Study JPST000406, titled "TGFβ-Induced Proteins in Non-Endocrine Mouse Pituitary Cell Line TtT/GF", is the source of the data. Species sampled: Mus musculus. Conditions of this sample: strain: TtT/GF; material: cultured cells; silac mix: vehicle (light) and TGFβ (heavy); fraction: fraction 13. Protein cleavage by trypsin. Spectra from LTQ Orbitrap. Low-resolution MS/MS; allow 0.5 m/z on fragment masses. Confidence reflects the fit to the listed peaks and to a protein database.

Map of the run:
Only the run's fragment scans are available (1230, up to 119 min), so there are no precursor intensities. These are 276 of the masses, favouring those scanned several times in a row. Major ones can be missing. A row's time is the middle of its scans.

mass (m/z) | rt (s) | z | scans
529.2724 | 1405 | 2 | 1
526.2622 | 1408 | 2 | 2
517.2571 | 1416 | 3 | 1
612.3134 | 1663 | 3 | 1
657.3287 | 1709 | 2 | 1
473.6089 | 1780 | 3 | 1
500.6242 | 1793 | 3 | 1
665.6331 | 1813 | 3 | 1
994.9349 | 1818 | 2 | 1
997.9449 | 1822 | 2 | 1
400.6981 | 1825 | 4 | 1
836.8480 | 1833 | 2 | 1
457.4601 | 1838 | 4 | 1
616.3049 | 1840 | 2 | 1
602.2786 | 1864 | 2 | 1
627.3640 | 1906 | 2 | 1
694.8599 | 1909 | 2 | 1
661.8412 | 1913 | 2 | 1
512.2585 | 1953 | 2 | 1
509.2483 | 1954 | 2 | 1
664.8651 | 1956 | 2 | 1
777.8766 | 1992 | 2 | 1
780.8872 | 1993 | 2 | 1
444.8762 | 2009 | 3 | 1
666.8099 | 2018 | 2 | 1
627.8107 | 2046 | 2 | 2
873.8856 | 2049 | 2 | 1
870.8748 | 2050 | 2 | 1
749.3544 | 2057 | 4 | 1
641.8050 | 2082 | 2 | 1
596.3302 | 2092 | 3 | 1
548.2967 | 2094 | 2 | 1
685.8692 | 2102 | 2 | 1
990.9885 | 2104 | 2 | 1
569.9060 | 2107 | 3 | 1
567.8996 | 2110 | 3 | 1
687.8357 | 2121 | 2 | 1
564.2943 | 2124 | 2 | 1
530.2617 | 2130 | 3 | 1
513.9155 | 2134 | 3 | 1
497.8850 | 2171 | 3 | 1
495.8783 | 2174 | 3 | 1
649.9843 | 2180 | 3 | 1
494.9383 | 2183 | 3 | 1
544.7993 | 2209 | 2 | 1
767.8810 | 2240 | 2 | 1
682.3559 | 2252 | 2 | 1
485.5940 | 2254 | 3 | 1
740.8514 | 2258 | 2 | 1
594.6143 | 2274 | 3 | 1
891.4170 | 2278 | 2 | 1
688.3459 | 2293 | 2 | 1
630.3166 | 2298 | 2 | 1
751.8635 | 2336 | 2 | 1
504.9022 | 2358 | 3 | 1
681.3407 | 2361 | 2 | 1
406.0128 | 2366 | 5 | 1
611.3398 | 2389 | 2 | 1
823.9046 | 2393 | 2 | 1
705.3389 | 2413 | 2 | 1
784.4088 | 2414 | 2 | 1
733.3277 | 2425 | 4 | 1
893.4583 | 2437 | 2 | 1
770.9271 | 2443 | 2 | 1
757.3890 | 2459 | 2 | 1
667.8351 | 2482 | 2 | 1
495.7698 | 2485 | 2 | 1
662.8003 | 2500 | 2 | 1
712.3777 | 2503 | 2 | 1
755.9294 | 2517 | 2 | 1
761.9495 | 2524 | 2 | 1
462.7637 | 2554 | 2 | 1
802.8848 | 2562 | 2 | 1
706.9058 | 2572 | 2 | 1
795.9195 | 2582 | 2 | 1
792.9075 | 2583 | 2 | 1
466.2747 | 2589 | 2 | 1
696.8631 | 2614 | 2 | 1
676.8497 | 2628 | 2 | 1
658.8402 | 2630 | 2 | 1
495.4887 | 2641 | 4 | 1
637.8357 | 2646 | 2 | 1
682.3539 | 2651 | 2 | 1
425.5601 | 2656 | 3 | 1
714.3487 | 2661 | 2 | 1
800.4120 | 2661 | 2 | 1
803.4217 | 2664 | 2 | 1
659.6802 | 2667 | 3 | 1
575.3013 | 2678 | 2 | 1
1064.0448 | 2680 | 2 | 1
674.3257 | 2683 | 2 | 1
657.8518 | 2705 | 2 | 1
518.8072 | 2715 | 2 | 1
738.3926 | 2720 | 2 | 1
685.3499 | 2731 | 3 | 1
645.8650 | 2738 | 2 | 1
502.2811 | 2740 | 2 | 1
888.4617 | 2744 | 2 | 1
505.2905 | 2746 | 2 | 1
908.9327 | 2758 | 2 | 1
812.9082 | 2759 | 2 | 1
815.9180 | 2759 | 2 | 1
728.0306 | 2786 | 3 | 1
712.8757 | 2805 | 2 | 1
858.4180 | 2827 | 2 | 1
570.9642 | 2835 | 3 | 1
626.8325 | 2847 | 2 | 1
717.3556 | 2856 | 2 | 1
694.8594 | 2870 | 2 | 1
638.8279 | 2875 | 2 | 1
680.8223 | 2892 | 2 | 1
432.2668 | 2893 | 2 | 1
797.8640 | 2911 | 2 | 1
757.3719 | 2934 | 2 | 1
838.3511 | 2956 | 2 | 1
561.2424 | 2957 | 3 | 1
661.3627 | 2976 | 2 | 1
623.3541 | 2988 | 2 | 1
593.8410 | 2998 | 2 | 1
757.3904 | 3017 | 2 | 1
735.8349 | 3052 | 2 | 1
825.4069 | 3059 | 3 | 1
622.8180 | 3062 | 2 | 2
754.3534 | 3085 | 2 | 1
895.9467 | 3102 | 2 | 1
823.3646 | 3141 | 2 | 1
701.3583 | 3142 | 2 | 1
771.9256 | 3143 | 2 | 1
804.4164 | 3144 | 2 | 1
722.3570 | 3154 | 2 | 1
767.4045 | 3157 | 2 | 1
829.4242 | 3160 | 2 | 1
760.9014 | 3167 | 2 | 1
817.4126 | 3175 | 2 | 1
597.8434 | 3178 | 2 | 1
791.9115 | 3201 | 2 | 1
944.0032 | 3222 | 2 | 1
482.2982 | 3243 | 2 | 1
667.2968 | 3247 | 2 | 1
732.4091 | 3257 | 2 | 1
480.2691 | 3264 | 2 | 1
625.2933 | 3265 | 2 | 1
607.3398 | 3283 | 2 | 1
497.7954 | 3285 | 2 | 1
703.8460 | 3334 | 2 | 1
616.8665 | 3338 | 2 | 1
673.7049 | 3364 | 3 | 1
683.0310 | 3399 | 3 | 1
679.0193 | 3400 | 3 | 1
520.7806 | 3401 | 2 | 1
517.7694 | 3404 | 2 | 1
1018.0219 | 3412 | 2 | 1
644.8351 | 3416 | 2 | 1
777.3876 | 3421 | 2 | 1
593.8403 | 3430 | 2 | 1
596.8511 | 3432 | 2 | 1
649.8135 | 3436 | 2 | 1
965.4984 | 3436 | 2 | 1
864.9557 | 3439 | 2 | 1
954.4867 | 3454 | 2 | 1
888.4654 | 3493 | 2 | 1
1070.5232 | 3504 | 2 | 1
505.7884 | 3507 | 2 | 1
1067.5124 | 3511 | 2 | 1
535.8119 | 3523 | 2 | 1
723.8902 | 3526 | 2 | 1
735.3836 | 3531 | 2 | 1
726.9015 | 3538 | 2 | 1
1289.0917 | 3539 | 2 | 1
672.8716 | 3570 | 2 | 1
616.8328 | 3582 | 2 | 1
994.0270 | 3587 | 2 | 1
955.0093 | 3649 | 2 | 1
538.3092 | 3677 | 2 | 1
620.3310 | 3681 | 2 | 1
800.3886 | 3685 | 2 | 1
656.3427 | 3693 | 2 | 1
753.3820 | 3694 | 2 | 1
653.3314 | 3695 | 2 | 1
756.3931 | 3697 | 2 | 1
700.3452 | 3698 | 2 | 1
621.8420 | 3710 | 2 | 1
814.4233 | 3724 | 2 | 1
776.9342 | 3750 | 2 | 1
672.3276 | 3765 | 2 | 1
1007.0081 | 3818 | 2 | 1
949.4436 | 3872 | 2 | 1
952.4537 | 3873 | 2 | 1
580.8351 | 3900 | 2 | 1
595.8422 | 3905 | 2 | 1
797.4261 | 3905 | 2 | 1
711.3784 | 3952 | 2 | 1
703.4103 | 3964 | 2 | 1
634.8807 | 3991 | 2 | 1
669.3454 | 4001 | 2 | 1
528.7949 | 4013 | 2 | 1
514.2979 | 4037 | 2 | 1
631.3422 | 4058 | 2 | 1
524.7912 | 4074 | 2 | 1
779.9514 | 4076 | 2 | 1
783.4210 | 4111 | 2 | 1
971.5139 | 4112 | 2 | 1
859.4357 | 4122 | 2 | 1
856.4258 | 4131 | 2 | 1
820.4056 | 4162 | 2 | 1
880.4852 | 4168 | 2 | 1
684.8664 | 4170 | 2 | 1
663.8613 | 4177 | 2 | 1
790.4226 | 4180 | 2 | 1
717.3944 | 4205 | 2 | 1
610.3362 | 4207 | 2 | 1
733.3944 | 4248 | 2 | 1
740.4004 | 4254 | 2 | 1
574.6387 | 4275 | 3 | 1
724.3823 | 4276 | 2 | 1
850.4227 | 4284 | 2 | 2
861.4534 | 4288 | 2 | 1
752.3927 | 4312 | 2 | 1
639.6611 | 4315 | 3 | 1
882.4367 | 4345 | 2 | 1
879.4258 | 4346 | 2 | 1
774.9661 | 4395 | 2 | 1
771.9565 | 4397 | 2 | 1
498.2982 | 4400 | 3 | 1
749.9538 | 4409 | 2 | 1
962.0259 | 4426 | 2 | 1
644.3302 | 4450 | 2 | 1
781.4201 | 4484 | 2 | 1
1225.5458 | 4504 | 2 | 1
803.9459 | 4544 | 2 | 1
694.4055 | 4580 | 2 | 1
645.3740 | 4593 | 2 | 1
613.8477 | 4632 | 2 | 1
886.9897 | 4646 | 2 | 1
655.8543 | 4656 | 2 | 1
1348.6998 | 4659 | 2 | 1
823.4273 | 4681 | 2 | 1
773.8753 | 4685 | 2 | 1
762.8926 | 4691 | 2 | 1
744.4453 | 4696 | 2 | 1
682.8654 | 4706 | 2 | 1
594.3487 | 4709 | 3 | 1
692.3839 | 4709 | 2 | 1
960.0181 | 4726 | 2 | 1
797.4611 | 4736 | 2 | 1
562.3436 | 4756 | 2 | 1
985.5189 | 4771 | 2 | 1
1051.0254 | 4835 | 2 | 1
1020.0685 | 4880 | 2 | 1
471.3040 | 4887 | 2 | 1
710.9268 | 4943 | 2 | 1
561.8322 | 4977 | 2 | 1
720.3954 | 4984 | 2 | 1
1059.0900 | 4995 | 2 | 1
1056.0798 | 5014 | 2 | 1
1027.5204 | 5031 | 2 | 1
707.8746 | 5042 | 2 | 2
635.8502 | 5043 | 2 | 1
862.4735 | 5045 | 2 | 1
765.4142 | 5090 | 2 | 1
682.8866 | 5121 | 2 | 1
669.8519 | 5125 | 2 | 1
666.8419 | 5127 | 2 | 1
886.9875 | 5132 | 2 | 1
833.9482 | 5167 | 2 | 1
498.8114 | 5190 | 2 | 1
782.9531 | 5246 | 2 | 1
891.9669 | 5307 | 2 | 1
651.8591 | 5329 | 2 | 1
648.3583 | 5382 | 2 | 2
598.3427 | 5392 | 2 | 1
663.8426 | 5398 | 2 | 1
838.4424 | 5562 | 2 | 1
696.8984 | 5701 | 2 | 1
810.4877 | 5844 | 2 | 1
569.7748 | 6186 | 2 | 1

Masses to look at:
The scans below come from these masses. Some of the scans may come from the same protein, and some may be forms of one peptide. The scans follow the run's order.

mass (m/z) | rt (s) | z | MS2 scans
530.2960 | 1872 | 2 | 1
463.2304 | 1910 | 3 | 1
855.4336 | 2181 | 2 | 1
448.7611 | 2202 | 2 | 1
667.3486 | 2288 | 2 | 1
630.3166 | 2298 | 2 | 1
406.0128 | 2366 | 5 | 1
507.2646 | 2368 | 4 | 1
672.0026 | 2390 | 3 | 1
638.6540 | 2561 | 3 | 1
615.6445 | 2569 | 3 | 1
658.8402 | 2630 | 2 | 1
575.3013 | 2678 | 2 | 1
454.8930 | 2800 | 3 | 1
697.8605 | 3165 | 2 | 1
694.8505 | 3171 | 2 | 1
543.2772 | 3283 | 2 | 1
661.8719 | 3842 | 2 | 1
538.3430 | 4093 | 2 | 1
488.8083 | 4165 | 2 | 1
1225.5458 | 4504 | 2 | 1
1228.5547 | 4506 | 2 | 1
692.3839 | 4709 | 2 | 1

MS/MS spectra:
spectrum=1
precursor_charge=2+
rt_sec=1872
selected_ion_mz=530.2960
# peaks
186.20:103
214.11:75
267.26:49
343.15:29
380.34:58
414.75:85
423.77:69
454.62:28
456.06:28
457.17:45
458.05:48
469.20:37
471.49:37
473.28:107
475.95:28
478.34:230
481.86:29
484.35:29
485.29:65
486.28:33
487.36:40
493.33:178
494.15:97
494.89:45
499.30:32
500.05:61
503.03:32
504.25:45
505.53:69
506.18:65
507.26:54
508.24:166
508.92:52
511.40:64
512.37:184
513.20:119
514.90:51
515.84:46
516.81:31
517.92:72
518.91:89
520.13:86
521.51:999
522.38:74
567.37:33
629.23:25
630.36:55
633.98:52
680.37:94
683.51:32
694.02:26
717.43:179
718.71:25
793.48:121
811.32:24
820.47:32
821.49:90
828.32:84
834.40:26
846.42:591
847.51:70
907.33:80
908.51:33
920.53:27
Match: NVESHLLNK(+6), 0.99
Explained peaks:
precursor-H2O 2+	521.51
y7	846.42
y6	717.43
y4	493.33
b7	793.48
y8 2+	473.28
a2	186.20
b6	680.37
y7-H2O 2+	414.75
b8	907.33
b2	214.11
y7 iso1	847.51
y7 2+	423.77
y3	380.34
y5	630.36
y2	267.26
b5	567.37
b8 iso1	908.51
b3	343.15

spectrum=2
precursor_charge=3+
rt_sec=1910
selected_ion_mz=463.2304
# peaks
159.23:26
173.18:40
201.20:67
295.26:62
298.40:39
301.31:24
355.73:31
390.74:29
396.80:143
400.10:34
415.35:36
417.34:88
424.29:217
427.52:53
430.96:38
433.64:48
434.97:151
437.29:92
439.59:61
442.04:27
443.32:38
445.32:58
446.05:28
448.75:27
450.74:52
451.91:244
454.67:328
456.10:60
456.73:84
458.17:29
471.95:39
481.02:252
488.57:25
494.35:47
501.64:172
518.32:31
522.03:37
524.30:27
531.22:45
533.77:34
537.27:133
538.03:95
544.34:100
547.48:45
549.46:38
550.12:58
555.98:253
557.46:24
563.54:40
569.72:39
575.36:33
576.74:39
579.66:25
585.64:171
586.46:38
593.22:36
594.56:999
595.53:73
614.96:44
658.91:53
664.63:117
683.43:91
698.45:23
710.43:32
Match: AENLLHDHYGGR(+6), 0.99
Explained peaks:
y10 2+	594.56
y8 2+	481.02
y7 2+	424.29
y10 3+	396.80
y9 2+	537.27
b2	201.20
y3	295.26
a2	173.18
y6	710.43

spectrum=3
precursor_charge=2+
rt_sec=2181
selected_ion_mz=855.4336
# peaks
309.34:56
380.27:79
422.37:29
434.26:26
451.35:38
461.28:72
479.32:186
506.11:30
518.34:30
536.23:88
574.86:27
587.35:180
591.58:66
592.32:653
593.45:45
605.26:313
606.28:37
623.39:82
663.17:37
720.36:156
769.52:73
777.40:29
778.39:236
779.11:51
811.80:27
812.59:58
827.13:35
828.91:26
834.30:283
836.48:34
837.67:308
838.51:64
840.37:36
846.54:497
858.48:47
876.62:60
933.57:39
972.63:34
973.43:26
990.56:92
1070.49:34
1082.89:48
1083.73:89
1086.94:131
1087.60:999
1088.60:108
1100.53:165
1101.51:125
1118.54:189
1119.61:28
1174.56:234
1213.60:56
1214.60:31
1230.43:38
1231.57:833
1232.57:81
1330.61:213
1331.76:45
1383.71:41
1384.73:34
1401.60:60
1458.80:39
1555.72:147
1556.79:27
Match: GPPGAVGSPGVNGAPGEAGR(+6), 0.99
Explained peaks:
y12	1087.60
y14	1231.57
y6	592.32
precursor-H2O 2+	846.54
b8-H2O	605.26
y9	834.30
y18 2+	778.39
y13	1174.56
y15	1330.61
b14	1118.54
b6	479.32
b14-H2O	1100.53
b9 or y8	720.36
y18	1555.72
y12 iso1	1088.60
y11 or b12	990.56
b7	536.23
b8	623.39
y14 iso1	1232.57
b5	380.27
b6-H2O	461.28
b11	876.62
y14-H2O	1213.60
b11-H2O	858.48
y15 iso1	1331.76
y6 iso1	593.45
y17	1458.80
y10	933.57
a6	451.35
y7	663.17
b8-H2O iso1	606.28
y19 2+	827.13
y12-NH3	1070.49
b7-H2O	518.34
b10	777.40
b14 iso1	1119.61
y18 iso1	1556.79

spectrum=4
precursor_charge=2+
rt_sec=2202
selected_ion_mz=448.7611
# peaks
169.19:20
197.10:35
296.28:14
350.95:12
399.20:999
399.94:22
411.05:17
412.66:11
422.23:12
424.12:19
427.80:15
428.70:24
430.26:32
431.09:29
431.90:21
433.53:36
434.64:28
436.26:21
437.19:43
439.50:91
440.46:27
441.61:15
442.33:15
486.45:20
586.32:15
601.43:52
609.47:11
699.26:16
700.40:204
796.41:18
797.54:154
Match: VPVDVAYK(+6), 0.99
Explained peaks:
y7 2+	399.20
y6	700.40
y7	797.54
precursor-H2O 2+	439.50
y5	601.43
b2	197.10
a2	169.19

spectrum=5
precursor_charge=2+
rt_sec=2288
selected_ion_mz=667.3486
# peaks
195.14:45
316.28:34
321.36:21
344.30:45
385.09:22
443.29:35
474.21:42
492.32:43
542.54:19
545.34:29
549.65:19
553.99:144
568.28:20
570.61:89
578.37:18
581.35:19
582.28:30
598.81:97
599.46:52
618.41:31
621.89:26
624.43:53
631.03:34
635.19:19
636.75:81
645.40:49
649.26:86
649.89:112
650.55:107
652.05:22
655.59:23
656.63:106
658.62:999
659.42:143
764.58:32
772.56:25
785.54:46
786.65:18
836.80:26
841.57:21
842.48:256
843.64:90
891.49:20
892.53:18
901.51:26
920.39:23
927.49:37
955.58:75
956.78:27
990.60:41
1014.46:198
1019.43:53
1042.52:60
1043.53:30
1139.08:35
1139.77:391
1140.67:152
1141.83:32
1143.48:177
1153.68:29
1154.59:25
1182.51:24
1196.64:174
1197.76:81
Match: HGPSLGENVVYR(+6), 0.99
Explained peaks:
precursor-H2O 2+	658.62
y10	1139.77
y7	842.48
y11	1196.64
y10 iso1	1140.67
y5	656.63
y11 2+	598.81
y7 iso1	843.64
y10 2+	570.61
y11 iso1	1197.76
y8	955.58
y9	1042.52
y6	785.54
b2	195.14
y2	344.30
b5	492.32
b5-H2O	474.21
b10	990.60
y3	443.29
y9 iso1	1043.53
b11	1153.68
b11 iso1	1154.59
b9	891.49
y6 iso1	786.65

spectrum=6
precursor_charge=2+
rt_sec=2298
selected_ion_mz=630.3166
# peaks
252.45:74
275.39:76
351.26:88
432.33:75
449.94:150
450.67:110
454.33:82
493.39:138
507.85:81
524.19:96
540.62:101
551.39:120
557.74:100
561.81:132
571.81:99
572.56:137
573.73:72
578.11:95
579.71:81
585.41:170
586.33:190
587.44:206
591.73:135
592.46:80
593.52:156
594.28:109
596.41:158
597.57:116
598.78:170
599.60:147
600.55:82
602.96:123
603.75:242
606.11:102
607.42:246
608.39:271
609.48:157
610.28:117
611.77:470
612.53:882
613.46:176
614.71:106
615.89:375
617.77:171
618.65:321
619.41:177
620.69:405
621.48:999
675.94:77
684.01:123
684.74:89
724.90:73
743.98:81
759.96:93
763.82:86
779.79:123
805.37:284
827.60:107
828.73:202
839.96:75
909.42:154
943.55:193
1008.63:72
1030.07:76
Match: ASASDGSSFVVAR(+6), 0.99
Explained peaks:
precursor-H2O 2+	621.48
y9	943.55
b10	909.42
y11 2+	551.39
y3	351.26
y2	252.45
b11	1008.63

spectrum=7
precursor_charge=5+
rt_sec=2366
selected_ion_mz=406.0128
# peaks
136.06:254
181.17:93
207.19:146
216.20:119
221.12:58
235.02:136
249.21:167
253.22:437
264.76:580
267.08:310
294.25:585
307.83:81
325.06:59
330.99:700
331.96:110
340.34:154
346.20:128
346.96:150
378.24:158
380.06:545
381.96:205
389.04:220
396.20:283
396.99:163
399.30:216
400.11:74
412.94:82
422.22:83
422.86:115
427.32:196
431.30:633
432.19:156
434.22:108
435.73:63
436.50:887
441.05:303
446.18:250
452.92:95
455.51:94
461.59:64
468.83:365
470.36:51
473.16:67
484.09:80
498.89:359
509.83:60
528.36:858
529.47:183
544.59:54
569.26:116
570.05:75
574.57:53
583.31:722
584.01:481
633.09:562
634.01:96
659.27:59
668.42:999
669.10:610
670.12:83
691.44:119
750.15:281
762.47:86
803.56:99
Match: HEEHER(+6)PPFVAYPHLR(+6), 0.99
Explained peaks:
b11 2+	668.42
y4	528.36
b9 2+	583.31
y3	431.30
y2	294.25
y4 2+	264.76
b10 2+	633.09
y12 3+	498.89
b2 or b4 2+	267.08
b3	396.20
b12 2+	750.15
immonium Y	136.06
y6 2+	381.96
y4 iso1	529.47
b3-H2O	378.24
y3 iso1	432.19
y5 2+	346.20
y5	691.44
y3 2+	216.20
y1	181.17
y6	762.47
b6 2+	412.94
b8 2+	509.83
b11-H2O 2+	659.27

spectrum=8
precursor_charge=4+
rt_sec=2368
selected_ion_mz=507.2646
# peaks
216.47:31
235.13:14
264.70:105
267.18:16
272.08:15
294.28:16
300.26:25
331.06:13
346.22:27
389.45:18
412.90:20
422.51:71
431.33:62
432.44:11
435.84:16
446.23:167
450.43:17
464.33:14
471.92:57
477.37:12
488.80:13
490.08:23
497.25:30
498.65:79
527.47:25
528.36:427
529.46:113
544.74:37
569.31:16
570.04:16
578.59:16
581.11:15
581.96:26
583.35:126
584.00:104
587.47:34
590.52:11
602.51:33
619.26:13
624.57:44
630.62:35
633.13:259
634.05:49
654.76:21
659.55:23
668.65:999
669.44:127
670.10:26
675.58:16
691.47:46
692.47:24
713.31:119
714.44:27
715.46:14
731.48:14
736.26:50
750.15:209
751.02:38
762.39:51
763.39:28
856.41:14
Same neutral mass as scan 7, at another charge and at about the same time. Recurring here: scan 7's b9 2+, b10 2+, b11 2+, b12 2+, y4, y4 2+, y5 and y6.
Match: HEEHER(+6)PPFVAYPHLR(+6), 0.99
Explained peaks:
b11 2+	668.65
y4	528.36
b10 2+	633.13
b12 2+	750.15
b11 3+	446.23
b9 2+	583.35
y4 iso1	529.46
y4 2+	264.70
y6	762.39
y5	691.47
y6 iso1	763.39
y5 iso1	692.47

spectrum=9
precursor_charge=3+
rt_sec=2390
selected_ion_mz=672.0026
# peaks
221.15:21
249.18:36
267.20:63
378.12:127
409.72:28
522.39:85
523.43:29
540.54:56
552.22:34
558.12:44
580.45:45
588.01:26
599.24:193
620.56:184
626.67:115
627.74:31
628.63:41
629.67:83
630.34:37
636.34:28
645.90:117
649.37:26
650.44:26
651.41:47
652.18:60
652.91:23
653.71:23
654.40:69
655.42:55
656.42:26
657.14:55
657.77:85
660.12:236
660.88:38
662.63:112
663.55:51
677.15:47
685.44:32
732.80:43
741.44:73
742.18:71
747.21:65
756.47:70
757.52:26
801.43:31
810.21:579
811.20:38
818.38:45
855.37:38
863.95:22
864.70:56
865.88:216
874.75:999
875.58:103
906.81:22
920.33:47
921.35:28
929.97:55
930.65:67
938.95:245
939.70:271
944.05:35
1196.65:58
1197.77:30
Match: HEEHERPPFVAYPHLR, 0.99
Explained peaks:
y14 2+	874.75
y13 2+	810.21
y15 2+	938.95
y10 2+	599.24
b3-H2O	378.12
y15 3+	626.67
y4	522.39
b10 2+	629.67
y12 2+	741.44
y6	756.47
b2	267.20
y10	1196.65
y11 2+	677.15
b6	818.38
b9 2+	580.45
b2-H2O	249.18
y5	685.44
y10 iso1	1197.77
y4 iso1	523.43
b6 2+	409.72
y6 iso1	757.52
b14 2+	863.95

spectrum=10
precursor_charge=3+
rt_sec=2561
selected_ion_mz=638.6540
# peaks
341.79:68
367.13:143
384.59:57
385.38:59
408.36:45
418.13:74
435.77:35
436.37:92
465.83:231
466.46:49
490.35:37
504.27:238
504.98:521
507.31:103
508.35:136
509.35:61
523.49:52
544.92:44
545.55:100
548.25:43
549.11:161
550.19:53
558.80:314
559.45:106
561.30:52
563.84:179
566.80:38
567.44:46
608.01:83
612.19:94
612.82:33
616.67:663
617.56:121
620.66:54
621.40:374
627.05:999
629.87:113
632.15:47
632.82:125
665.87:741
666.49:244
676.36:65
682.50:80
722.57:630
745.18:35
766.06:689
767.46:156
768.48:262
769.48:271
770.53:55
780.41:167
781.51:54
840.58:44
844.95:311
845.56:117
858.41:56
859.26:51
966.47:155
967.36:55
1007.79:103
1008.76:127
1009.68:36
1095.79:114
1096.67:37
Match: QPGTSLVDADTFHHQVR(+6), 0.99
Explained peaks:
y11 2+	665.87
y13 2+	766.06
y10 2+ or b12 2+	616.67
y12 2+	722.57
y9 2+	558.80
y15 2+	844.95
y7 2+	465.83
y15 3+	563.84
b8-H2O	780.41
b10-H2O	966.47
b4-NH3 or y9-H2O 3+	367.13
precursor-H2O 3+	632.82
y4 or b15 3+	545.55
b12-H2O 2+ or y10-NH3 2+	608.01
y5	682.50
y5 2+	341.79
b10-H2O iso1	967.36
b8-H2O iso1	781.51
y8 2+	523.49
y3	408.36

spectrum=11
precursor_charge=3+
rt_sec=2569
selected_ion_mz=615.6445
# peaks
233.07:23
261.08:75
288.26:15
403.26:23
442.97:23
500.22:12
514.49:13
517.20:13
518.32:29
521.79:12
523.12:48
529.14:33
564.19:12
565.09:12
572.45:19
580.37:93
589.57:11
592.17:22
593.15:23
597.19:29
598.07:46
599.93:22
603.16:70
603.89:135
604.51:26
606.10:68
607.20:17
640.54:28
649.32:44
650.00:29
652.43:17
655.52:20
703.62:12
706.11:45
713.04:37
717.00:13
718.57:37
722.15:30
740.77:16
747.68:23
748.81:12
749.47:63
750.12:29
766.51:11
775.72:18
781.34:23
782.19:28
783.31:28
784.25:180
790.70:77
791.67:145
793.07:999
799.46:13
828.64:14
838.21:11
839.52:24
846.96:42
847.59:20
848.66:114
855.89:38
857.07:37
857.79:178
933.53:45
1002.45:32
Match: MESSINHISQTVDIHK(+6), 0.99
Explained peaks:
y14 2+	793.07
y14-H2O 2+	784.25
y15 2+	857.79
y15-H2O 2+	848.66
b2	261.08
y13 2+	749.47
y12 2+	706.11
y8	933.53
y11 2+	649.32
b15 2+	846.96
y6	718.57
b13 2+	722.15
y4	518.32
a2	233.07
y3	403.26

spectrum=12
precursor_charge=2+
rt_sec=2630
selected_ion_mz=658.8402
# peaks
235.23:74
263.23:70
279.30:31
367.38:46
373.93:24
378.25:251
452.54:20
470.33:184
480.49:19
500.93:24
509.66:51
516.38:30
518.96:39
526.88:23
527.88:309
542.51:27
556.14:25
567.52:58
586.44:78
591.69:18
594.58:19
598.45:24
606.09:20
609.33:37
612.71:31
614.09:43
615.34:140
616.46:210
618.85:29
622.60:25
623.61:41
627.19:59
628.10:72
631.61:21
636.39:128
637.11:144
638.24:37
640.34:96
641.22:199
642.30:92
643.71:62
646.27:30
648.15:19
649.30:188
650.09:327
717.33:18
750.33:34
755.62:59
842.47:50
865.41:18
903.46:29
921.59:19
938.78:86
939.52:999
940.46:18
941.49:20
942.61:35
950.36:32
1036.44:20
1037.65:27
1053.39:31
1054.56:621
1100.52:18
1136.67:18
Match: VYDPSTSSLSVR(+6), 0.99
Explained peaks:
y9	939.52
y10	1054.56
precursor-H2O 2+	650.09
y10 2+	527.88
b3	378.25
y9 2+	470.33
y6-H2O	636.39
a2	235.23
y7	755.62
y5	567.52
y8	842.47
y3	367.38
y11 2+	609.33
b7	750.33
b9	950.36
y4	480.49
y9 iso1	940.46
b11	1136.67

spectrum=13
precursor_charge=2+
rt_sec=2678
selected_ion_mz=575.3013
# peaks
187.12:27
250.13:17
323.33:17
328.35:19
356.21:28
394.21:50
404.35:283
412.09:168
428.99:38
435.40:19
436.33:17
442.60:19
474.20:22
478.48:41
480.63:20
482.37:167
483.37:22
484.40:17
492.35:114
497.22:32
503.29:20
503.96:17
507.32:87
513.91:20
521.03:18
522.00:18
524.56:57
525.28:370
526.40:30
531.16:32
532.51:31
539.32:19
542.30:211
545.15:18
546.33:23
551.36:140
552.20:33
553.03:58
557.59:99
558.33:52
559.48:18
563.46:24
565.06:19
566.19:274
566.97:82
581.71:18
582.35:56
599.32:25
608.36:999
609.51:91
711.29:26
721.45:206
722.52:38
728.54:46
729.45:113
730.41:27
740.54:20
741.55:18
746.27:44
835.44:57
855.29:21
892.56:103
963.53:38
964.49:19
Match: GEAGNIGFPGPK(+6), 0.99
Explained peaks:
y6	608.36
b6-NH3	525.28
y4	404.35
precursor-H2O 2+	566.19
b6	542.30
y7	721.45
b5-NH3	412.09
y10 2+	482.37
y5	551.36
b8-NH3	729.45
y9	892.56
y6 iso1	609.51
y8	835.44
b7-NH3	582.35
b8	746.27
y7 iso1	722.52
y10	963.53
y5 iso1	552.20
b6-NH3 iso1	526.40
b8-NH3 iso1	730.41
b2	187.12
b7	599.32
y10 iso1	964.49

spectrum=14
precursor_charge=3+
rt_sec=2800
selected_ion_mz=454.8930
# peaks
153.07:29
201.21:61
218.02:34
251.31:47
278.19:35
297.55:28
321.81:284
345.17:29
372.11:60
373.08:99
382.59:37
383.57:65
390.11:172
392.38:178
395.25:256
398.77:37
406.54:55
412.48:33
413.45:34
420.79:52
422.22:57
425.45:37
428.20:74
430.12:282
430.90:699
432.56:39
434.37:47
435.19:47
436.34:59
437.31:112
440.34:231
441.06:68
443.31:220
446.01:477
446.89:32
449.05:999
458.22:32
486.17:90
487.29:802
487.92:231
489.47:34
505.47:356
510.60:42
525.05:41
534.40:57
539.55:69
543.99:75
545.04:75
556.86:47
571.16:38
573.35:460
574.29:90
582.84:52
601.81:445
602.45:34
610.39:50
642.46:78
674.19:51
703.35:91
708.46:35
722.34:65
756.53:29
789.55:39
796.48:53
Match: C(cam)GGDIAFHLNPR(+6), 0.99
Explained peaks:
precursor-H2O 3+	449.05
y8 2+ or y4-H2O	487.29
y7 2+	430.90
y10 2+	573.35
y11 2+	601.81
y4	505.47
y5 2+	321.81
b8 2+	430.12
y6 2+	395.25
y3	392.38
b4	390.11
b7-H2O	703.35
y5	642.46
y9 2+	545.04
y6	789.55
y2	278.19
b2	218.02

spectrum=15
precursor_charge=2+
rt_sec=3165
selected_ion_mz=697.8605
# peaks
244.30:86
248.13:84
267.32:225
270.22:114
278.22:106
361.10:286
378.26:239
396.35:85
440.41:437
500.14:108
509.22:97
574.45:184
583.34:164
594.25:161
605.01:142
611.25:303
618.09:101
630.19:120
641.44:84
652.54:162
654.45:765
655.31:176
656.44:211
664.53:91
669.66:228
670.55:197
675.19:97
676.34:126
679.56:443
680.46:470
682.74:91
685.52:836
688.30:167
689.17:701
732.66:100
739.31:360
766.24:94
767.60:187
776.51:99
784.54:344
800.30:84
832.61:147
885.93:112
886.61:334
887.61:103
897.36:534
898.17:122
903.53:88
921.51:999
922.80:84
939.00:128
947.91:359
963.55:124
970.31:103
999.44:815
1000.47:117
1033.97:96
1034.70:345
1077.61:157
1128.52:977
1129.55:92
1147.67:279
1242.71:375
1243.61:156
Match: SC(cam)LLHQFIENK(+6), 0.99
Explained peaks:
y7	921.51
b9	1128.52
b8	999.44
y10 2+	654.45
precursor-H2O 2+	689.17
b10	1242.71
b6	739.31
y8	1034.70
y6	784.54
b7	886.61
b5	611.25
b3	361.10
y9	1147.67
y3-H2O	378.26
y2	267.32
y5	656.44
y9 2+	574.45
b10 iso1	1243.61
b8 iso1	1000.47
b7 iso1	887.61
y4	509.22
b9 iso1	1129.55
y7-H2O	903.53
y3	396.35
b2	248.13

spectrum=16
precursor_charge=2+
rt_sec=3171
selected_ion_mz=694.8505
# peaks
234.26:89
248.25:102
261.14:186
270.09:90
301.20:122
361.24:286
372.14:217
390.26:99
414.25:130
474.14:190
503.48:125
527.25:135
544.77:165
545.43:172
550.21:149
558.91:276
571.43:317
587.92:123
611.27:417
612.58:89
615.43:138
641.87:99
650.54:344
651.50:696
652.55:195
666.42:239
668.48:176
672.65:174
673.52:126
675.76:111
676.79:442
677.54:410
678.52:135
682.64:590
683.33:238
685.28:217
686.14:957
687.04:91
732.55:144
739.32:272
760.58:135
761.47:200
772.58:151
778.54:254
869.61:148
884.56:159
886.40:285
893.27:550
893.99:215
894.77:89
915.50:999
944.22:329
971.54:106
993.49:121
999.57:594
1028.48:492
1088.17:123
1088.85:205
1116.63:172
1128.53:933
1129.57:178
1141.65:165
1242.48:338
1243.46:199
Compared with scan 15, the neutral mass is about 6.02 Da lighter. Recurring here: that scan's b2, b3, b5, b6, b7, b8, b9 and b10. Moved by the same mass: that scan's y2 to 261.14, y3 to 390.26, y4 to 503.48, y5 to 650.54, y6 to 778.54.
Match: SC(cam)LLHQFIENK, 0.99
Explained peaks:
y7	915.50
precursor-H2O 2+	686.14
b9	1128.53
y10 2+	651.50
b8	999.57
y8	1028.48
b5	611.27
y5	650.54
b10	1242.48
y9 2+	571.43
b3	361.24
b7	886.40
b6	739.32
y6	778.54
y3-H2O	372.14
b10 iso1	1243.46
b4	474.14
y2	261.14
b9 iso1	1129.57
y9	1141.65
y4	503.48
b2	248.25
y3	390.26

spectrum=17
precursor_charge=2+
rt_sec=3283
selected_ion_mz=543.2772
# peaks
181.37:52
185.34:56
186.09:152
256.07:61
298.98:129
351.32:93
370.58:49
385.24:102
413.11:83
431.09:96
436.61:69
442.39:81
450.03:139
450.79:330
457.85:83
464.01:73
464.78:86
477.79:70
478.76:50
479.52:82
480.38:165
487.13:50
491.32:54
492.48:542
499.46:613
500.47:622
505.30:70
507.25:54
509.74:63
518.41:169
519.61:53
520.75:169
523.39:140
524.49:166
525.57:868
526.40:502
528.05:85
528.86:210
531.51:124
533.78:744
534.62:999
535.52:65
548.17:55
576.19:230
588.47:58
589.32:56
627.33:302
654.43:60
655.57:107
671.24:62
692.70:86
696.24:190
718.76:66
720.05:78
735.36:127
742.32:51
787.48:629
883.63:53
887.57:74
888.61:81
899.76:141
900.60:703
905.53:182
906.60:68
Match: GQLC(cam)FEGLR(+6), 0.99
Explained peaks:
precursor-H2O 2+	534.62
y7	900.60
y6	787.48
y7 2+	450.79
y5	627.33
b8	905.53
y4	480.38
b2	186.09
b6	735.36
y3	351.32
b8-H2O	887.57
b8 iso1	906.60
b5-H2O	588.47
y7-NH3	883.63
y1	181.37

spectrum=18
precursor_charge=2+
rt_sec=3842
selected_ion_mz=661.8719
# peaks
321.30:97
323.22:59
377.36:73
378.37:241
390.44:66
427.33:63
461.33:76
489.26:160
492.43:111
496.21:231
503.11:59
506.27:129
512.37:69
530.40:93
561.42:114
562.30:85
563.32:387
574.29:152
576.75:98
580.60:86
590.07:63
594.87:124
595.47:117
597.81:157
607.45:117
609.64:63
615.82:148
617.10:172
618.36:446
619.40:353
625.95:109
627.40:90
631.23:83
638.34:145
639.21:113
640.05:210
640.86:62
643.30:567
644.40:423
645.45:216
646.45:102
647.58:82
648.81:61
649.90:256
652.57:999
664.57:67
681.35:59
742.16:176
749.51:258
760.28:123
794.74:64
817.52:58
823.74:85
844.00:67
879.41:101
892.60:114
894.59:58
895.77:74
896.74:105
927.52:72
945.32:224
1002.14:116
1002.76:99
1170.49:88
Match: AIELFSVGQGPAK(+6), 0.99
Explained peaks:
precursor-H2O 2+	652.57
b6-H2O	643.30
y6	563.32
y8	749.51
y4	378.37
b9	945.32
y5-NH3	489.26
b5	574.29
y5	506.27
b7	760.28
y9-NH3	879.41
y3	321.30
b12	1170.49
b9-H2O	927.52
b4	427.33
b8	817.52

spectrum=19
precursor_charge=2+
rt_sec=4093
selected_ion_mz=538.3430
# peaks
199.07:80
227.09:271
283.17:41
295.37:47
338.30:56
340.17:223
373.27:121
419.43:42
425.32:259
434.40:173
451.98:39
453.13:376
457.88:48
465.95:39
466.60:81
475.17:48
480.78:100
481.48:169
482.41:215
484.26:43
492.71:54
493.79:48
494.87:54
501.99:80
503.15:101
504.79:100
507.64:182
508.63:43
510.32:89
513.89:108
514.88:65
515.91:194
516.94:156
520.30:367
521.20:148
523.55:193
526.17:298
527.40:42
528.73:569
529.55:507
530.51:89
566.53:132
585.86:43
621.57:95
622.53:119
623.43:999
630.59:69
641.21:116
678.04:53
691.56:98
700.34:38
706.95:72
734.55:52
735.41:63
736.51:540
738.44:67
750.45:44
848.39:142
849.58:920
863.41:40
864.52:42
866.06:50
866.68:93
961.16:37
Match: ILILGLDGAGK(+6), 0.99
Explained peaks:
y7 or b6	623.43
y9	849.58
y8	736.51
y5	453.13
b2	227.09
a4 or y9 2+	425.32
b3	340.17
b9-H2O	848.39
y6	566.53
b9	866.68
b5	510.32
a2	199.07
b7	738.44
y4	338.30

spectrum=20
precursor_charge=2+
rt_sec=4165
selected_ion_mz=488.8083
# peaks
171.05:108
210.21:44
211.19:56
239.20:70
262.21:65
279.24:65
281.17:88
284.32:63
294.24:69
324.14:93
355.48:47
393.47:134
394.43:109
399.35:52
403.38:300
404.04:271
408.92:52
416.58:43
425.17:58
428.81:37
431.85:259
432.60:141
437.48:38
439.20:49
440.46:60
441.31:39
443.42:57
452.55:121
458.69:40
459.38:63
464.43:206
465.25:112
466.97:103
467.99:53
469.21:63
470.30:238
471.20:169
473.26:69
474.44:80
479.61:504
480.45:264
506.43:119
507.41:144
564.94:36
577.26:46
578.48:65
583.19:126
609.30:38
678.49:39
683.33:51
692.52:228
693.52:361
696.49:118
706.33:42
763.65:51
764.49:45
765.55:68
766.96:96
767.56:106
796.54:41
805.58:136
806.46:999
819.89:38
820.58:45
Match: AVLDALLAGK(+6), 0.99
Explained peaks:
y8	806.46
precursor-H2O 2+	479.61
y7	693.52
y8 2+	404.04
b5	470.30
y5	507.41
b7	696.49
b2	171.05
b8	767.56
y3	281.17
y6	578.48
b3	284.32
b4	399.35
y2	210.21
b7-H2O	678.49

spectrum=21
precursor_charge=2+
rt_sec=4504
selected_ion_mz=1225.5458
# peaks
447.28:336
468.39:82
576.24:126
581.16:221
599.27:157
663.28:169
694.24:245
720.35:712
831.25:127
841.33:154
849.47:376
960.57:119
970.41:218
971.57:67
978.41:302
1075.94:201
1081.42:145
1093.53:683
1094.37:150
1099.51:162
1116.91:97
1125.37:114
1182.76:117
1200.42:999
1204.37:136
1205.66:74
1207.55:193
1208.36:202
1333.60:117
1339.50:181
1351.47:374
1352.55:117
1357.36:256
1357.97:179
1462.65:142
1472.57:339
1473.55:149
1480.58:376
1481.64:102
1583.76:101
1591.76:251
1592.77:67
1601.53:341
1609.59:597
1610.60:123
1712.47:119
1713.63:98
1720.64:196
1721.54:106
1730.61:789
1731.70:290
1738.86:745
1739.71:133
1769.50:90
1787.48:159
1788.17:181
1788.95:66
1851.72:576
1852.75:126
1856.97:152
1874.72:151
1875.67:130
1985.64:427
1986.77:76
Match: SIVEGIIEEEEEDEEGSESVNK, 0.99
Explained peaks:
b15	1730.61
y15	1738.86
y7	720.35
y10	1093.53
y14	1609.59
y16	1851.72
y13	1480.58
y8	849.47
y12	1351.47
b14	1601.53
b13	1472.57
y4	447.28
y9	978.41
b15 iso1	1731.70
b12	1357.36
b7-H2O	694.24
b6-H2O	581.16
b9	970.41
y19 2+	1075.94
y15-H2O	1720.64
b12-H2O	1339.50
y6	663.28
b10	1099.51
b6	599.27
b8	841.33
b17	1874.72
y10 iso1	1094.37
b13 iso1	1473.55
b10-H2O	1081.42
y11-H2O	1204.37
y15 iso1	1739.71
b17 iso1	1875.67
y8-H2O	831.25
y5	576.24
y16 iso1	1852.75
y14 iso1	1610.60
y12 iso1	1352.55
y12-H2O	1333.60
y20 2+	1125.37
y15-H2O iso1	1721.54
y13 iso1	1481.64
b14-H2O	1583.76
b5-H2O	468.39
y11-NH3	1205.66
b9 iso1	971.57

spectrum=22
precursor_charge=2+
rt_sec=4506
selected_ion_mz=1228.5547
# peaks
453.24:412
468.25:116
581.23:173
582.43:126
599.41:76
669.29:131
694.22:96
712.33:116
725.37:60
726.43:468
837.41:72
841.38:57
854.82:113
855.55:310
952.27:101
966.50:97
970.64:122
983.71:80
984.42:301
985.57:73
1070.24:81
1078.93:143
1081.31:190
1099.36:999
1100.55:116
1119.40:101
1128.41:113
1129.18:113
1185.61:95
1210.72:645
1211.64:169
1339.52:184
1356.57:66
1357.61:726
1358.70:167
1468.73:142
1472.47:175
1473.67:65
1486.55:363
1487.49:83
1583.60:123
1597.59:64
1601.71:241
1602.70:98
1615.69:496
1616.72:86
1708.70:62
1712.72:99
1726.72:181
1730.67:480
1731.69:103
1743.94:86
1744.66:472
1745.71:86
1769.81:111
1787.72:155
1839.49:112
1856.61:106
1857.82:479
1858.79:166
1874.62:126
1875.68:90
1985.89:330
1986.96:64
Against scan 21, this peptide measures about 6.02 Da heavier. Recurring here: that scan's b6, b8, b9, b13, b14, b15 and b17. Shifted by that mass: scan 21's y4 to 453.24, y6 to 669.29, y7 to 726.43, y8 to 855.55, y9 to 984.42.
Match: SIVEGIIEEEEEDEEGSESVNK(+6), 0.99
Explained peaks:
y10	1099.36
y12 or b12	1357.61
y14	1615.69
b15	1730.67
y16	1857.82
y15	1744.66
y7	726.43
y4	453.24
y13	1486.55
b18-H2O	1985.89
y8	855.55
y9	984.42
b14	1601.71
y10-H2O or b10-H2O	1081.31
b12-H2O or y12-H2O	1339.52
y15-H2O	1726.72
b13	1472.47
b6-H2O	581.23
y16 iso1	1858.79
b16	1787.72
y19 2+	1078.93
y6	669.29
b17	1874.62
b14-H2O	1583.60
b9	970.64
y10 iso1	1100.55
b5-H2O	468.25
b7	712.33
y20 2+	1128.41
b16-H2O	1769.81
b15 iso1	1731.69
b9-H2O	952.27
b15-H2O	1712.72
b14 iso1	1602.70
y9-H2O	966.50
b7-H2O	694.22
b17 iso1	1875.68
y14 iso1	1616.72
y15 iso1	1745.71
y13 iso1	1487.49
b6	599.41
y9 iso1	985.57
y8-H2O	837.41
b13 iso1	1473.67
y14-H2O	1597.59
b18-H2O iso1	1986.96
b8	841.38

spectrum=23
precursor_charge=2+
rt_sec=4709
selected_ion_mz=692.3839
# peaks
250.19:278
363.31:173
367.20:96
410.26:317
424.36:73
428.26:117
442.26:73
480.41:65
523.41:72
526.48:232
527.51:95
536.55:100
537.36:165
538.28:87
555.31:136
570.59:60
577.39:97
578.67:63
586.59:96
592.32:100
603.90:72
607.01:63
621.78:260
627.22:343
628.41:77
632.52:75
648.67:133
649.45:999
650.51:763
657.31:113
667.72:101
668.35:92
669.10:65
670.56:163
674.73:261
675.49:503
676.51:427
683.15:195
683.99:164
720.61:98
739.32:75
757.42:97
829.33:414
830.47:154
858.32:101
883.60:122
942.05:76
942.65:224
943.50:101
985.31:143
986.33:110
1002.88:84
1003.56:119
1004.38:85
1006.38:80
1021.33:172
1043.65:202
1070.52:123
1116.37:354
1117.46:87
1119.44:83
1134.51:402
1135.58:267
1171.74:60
Match: EALQLMATYLPK(+6), 0.99
Explained peaks:
y7	829.33
b10	1134.51
y5	627.22
y2	250.19
b10 iso1	1135.58
y4	526.48
y8	942.65
y3	363.31
b9	1021.33
b5-H2O	537.36
y7 iso1	830.47
b5	555.31
y9	1070.52
b9-H2O	1003.56
y8 iso1	943.50
b8	858.32
y10 2+	592.32
b7	757.42
y4 iso1	527.51
b6-H2O	668.35
b9-H2O iso1	1004.38
y5 iso1	628.41
b7-H2O	739.32
b4-H2O	424.36
b4	442.26

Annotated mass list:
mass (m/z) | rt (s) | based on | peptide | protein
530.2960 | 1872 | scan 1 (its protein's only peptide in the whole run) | NVESHLLNK(+6) | Anapc1 (rests on one peptide)
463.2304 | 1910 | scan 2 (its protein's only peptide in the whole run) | AENLLHDHYGGR(+6) | Pofut2 (rests on one peptide)
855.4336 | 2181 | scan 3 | GPPGAVGSPGVNGAPGEAGR(+6) | Col1a2
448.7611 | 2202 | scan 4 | VPVDVAYK(+6) | Plec
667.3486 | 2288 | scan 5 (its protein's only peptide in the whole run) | HGPSLGENVVYR(+6) | Lats1 (rests on one peptide)
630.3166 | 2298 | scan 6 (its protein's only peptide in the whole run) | ASASDGSSFVVAR(+6) | Glipr2 (rests on one peptide)
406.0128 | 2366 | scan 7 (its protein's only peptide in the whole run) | HEEHER(+6)PPFVAYPHLR(+6) | Cox6a1 (rests on one peptide)
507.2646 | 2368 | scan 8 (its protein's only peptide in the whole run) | HEEHER(+6)PPFVAYPHLR(+6) | Cox6a1 (rests on one peptide)
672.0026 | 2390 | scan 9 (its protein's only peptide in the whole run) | HEEHERPPFVAYPHLR | Cox6a1 (rests on one peptide)
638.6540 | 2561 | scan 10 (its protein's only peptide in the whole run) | QPGTSLVDADTFHHQVR(+6) | Emd (rests on one peptide)
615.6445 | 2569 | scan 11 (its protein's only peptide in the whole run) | MESSINHISQTVDIHK(+6) | Abi1 (or a close relative) (rests on one peptide)
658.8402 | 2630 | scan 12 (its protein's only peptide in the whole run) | VYDPSTSSLSVR(+6) | Col12a1 (rests on one peptide)
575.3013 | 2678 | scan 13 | GEAGNIGFPGPK(+6) | Col1a2
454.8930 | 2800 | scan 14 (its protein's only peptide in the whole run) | C(cam)GGDIAFHLNPR(+6) | Lgals9 (rests on one peptide)
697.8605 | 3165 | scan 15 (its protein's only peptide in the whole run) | SC(cam)LLHQFIENK(+6) | Rab4b (rests on one peptide)
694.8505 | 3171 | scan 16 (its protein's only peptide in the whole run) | SC(cam)LLHQFIENK | Rab4b (rests on one peptide)
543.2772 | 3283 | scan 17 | GQLC(cam)FEGLR(+6) | Plec
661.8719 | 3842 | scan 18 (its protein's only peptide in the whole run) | AIELFSVGQGPAK(+6) | Nmt1 (rests on one peptide)
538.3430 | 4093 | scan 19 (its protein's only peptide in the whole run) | ILILGLDGAGK(+6) | Arl1 (rests on one peptide)
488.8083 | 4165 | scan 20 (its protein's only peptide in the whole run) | AVLDALLAGK(+6) | Map1s (rests on one peptide)
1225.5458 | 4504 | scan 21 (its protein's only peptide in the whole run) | SIVEGIIEEEEEDEEGSESVNK | Ppme1 (rests on one peptide)
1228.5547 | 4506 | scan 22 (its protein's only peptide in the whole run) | SIVEGIIEEEEEDEEGSESVNK(+6) | Ppme1 (rests on one peptide)
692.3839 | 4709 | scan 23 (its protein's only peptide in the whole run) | EALQLMATYLPK(+6) | Psmd1 (rests on one peptide)

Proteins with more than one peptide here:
- Scans 3 and 13: 2 peptides of Collagen alpha-2(I) chain (Col1a2, Q01149). These scans cover residues 493-504 and 913-932 of its 1372 residues.
- Scans 4 and 17: 2 peptides of Plectin (Plec, Q9QXS1). These scans cover residues 2968-2975 and 3114-3122 of its 4691 residues.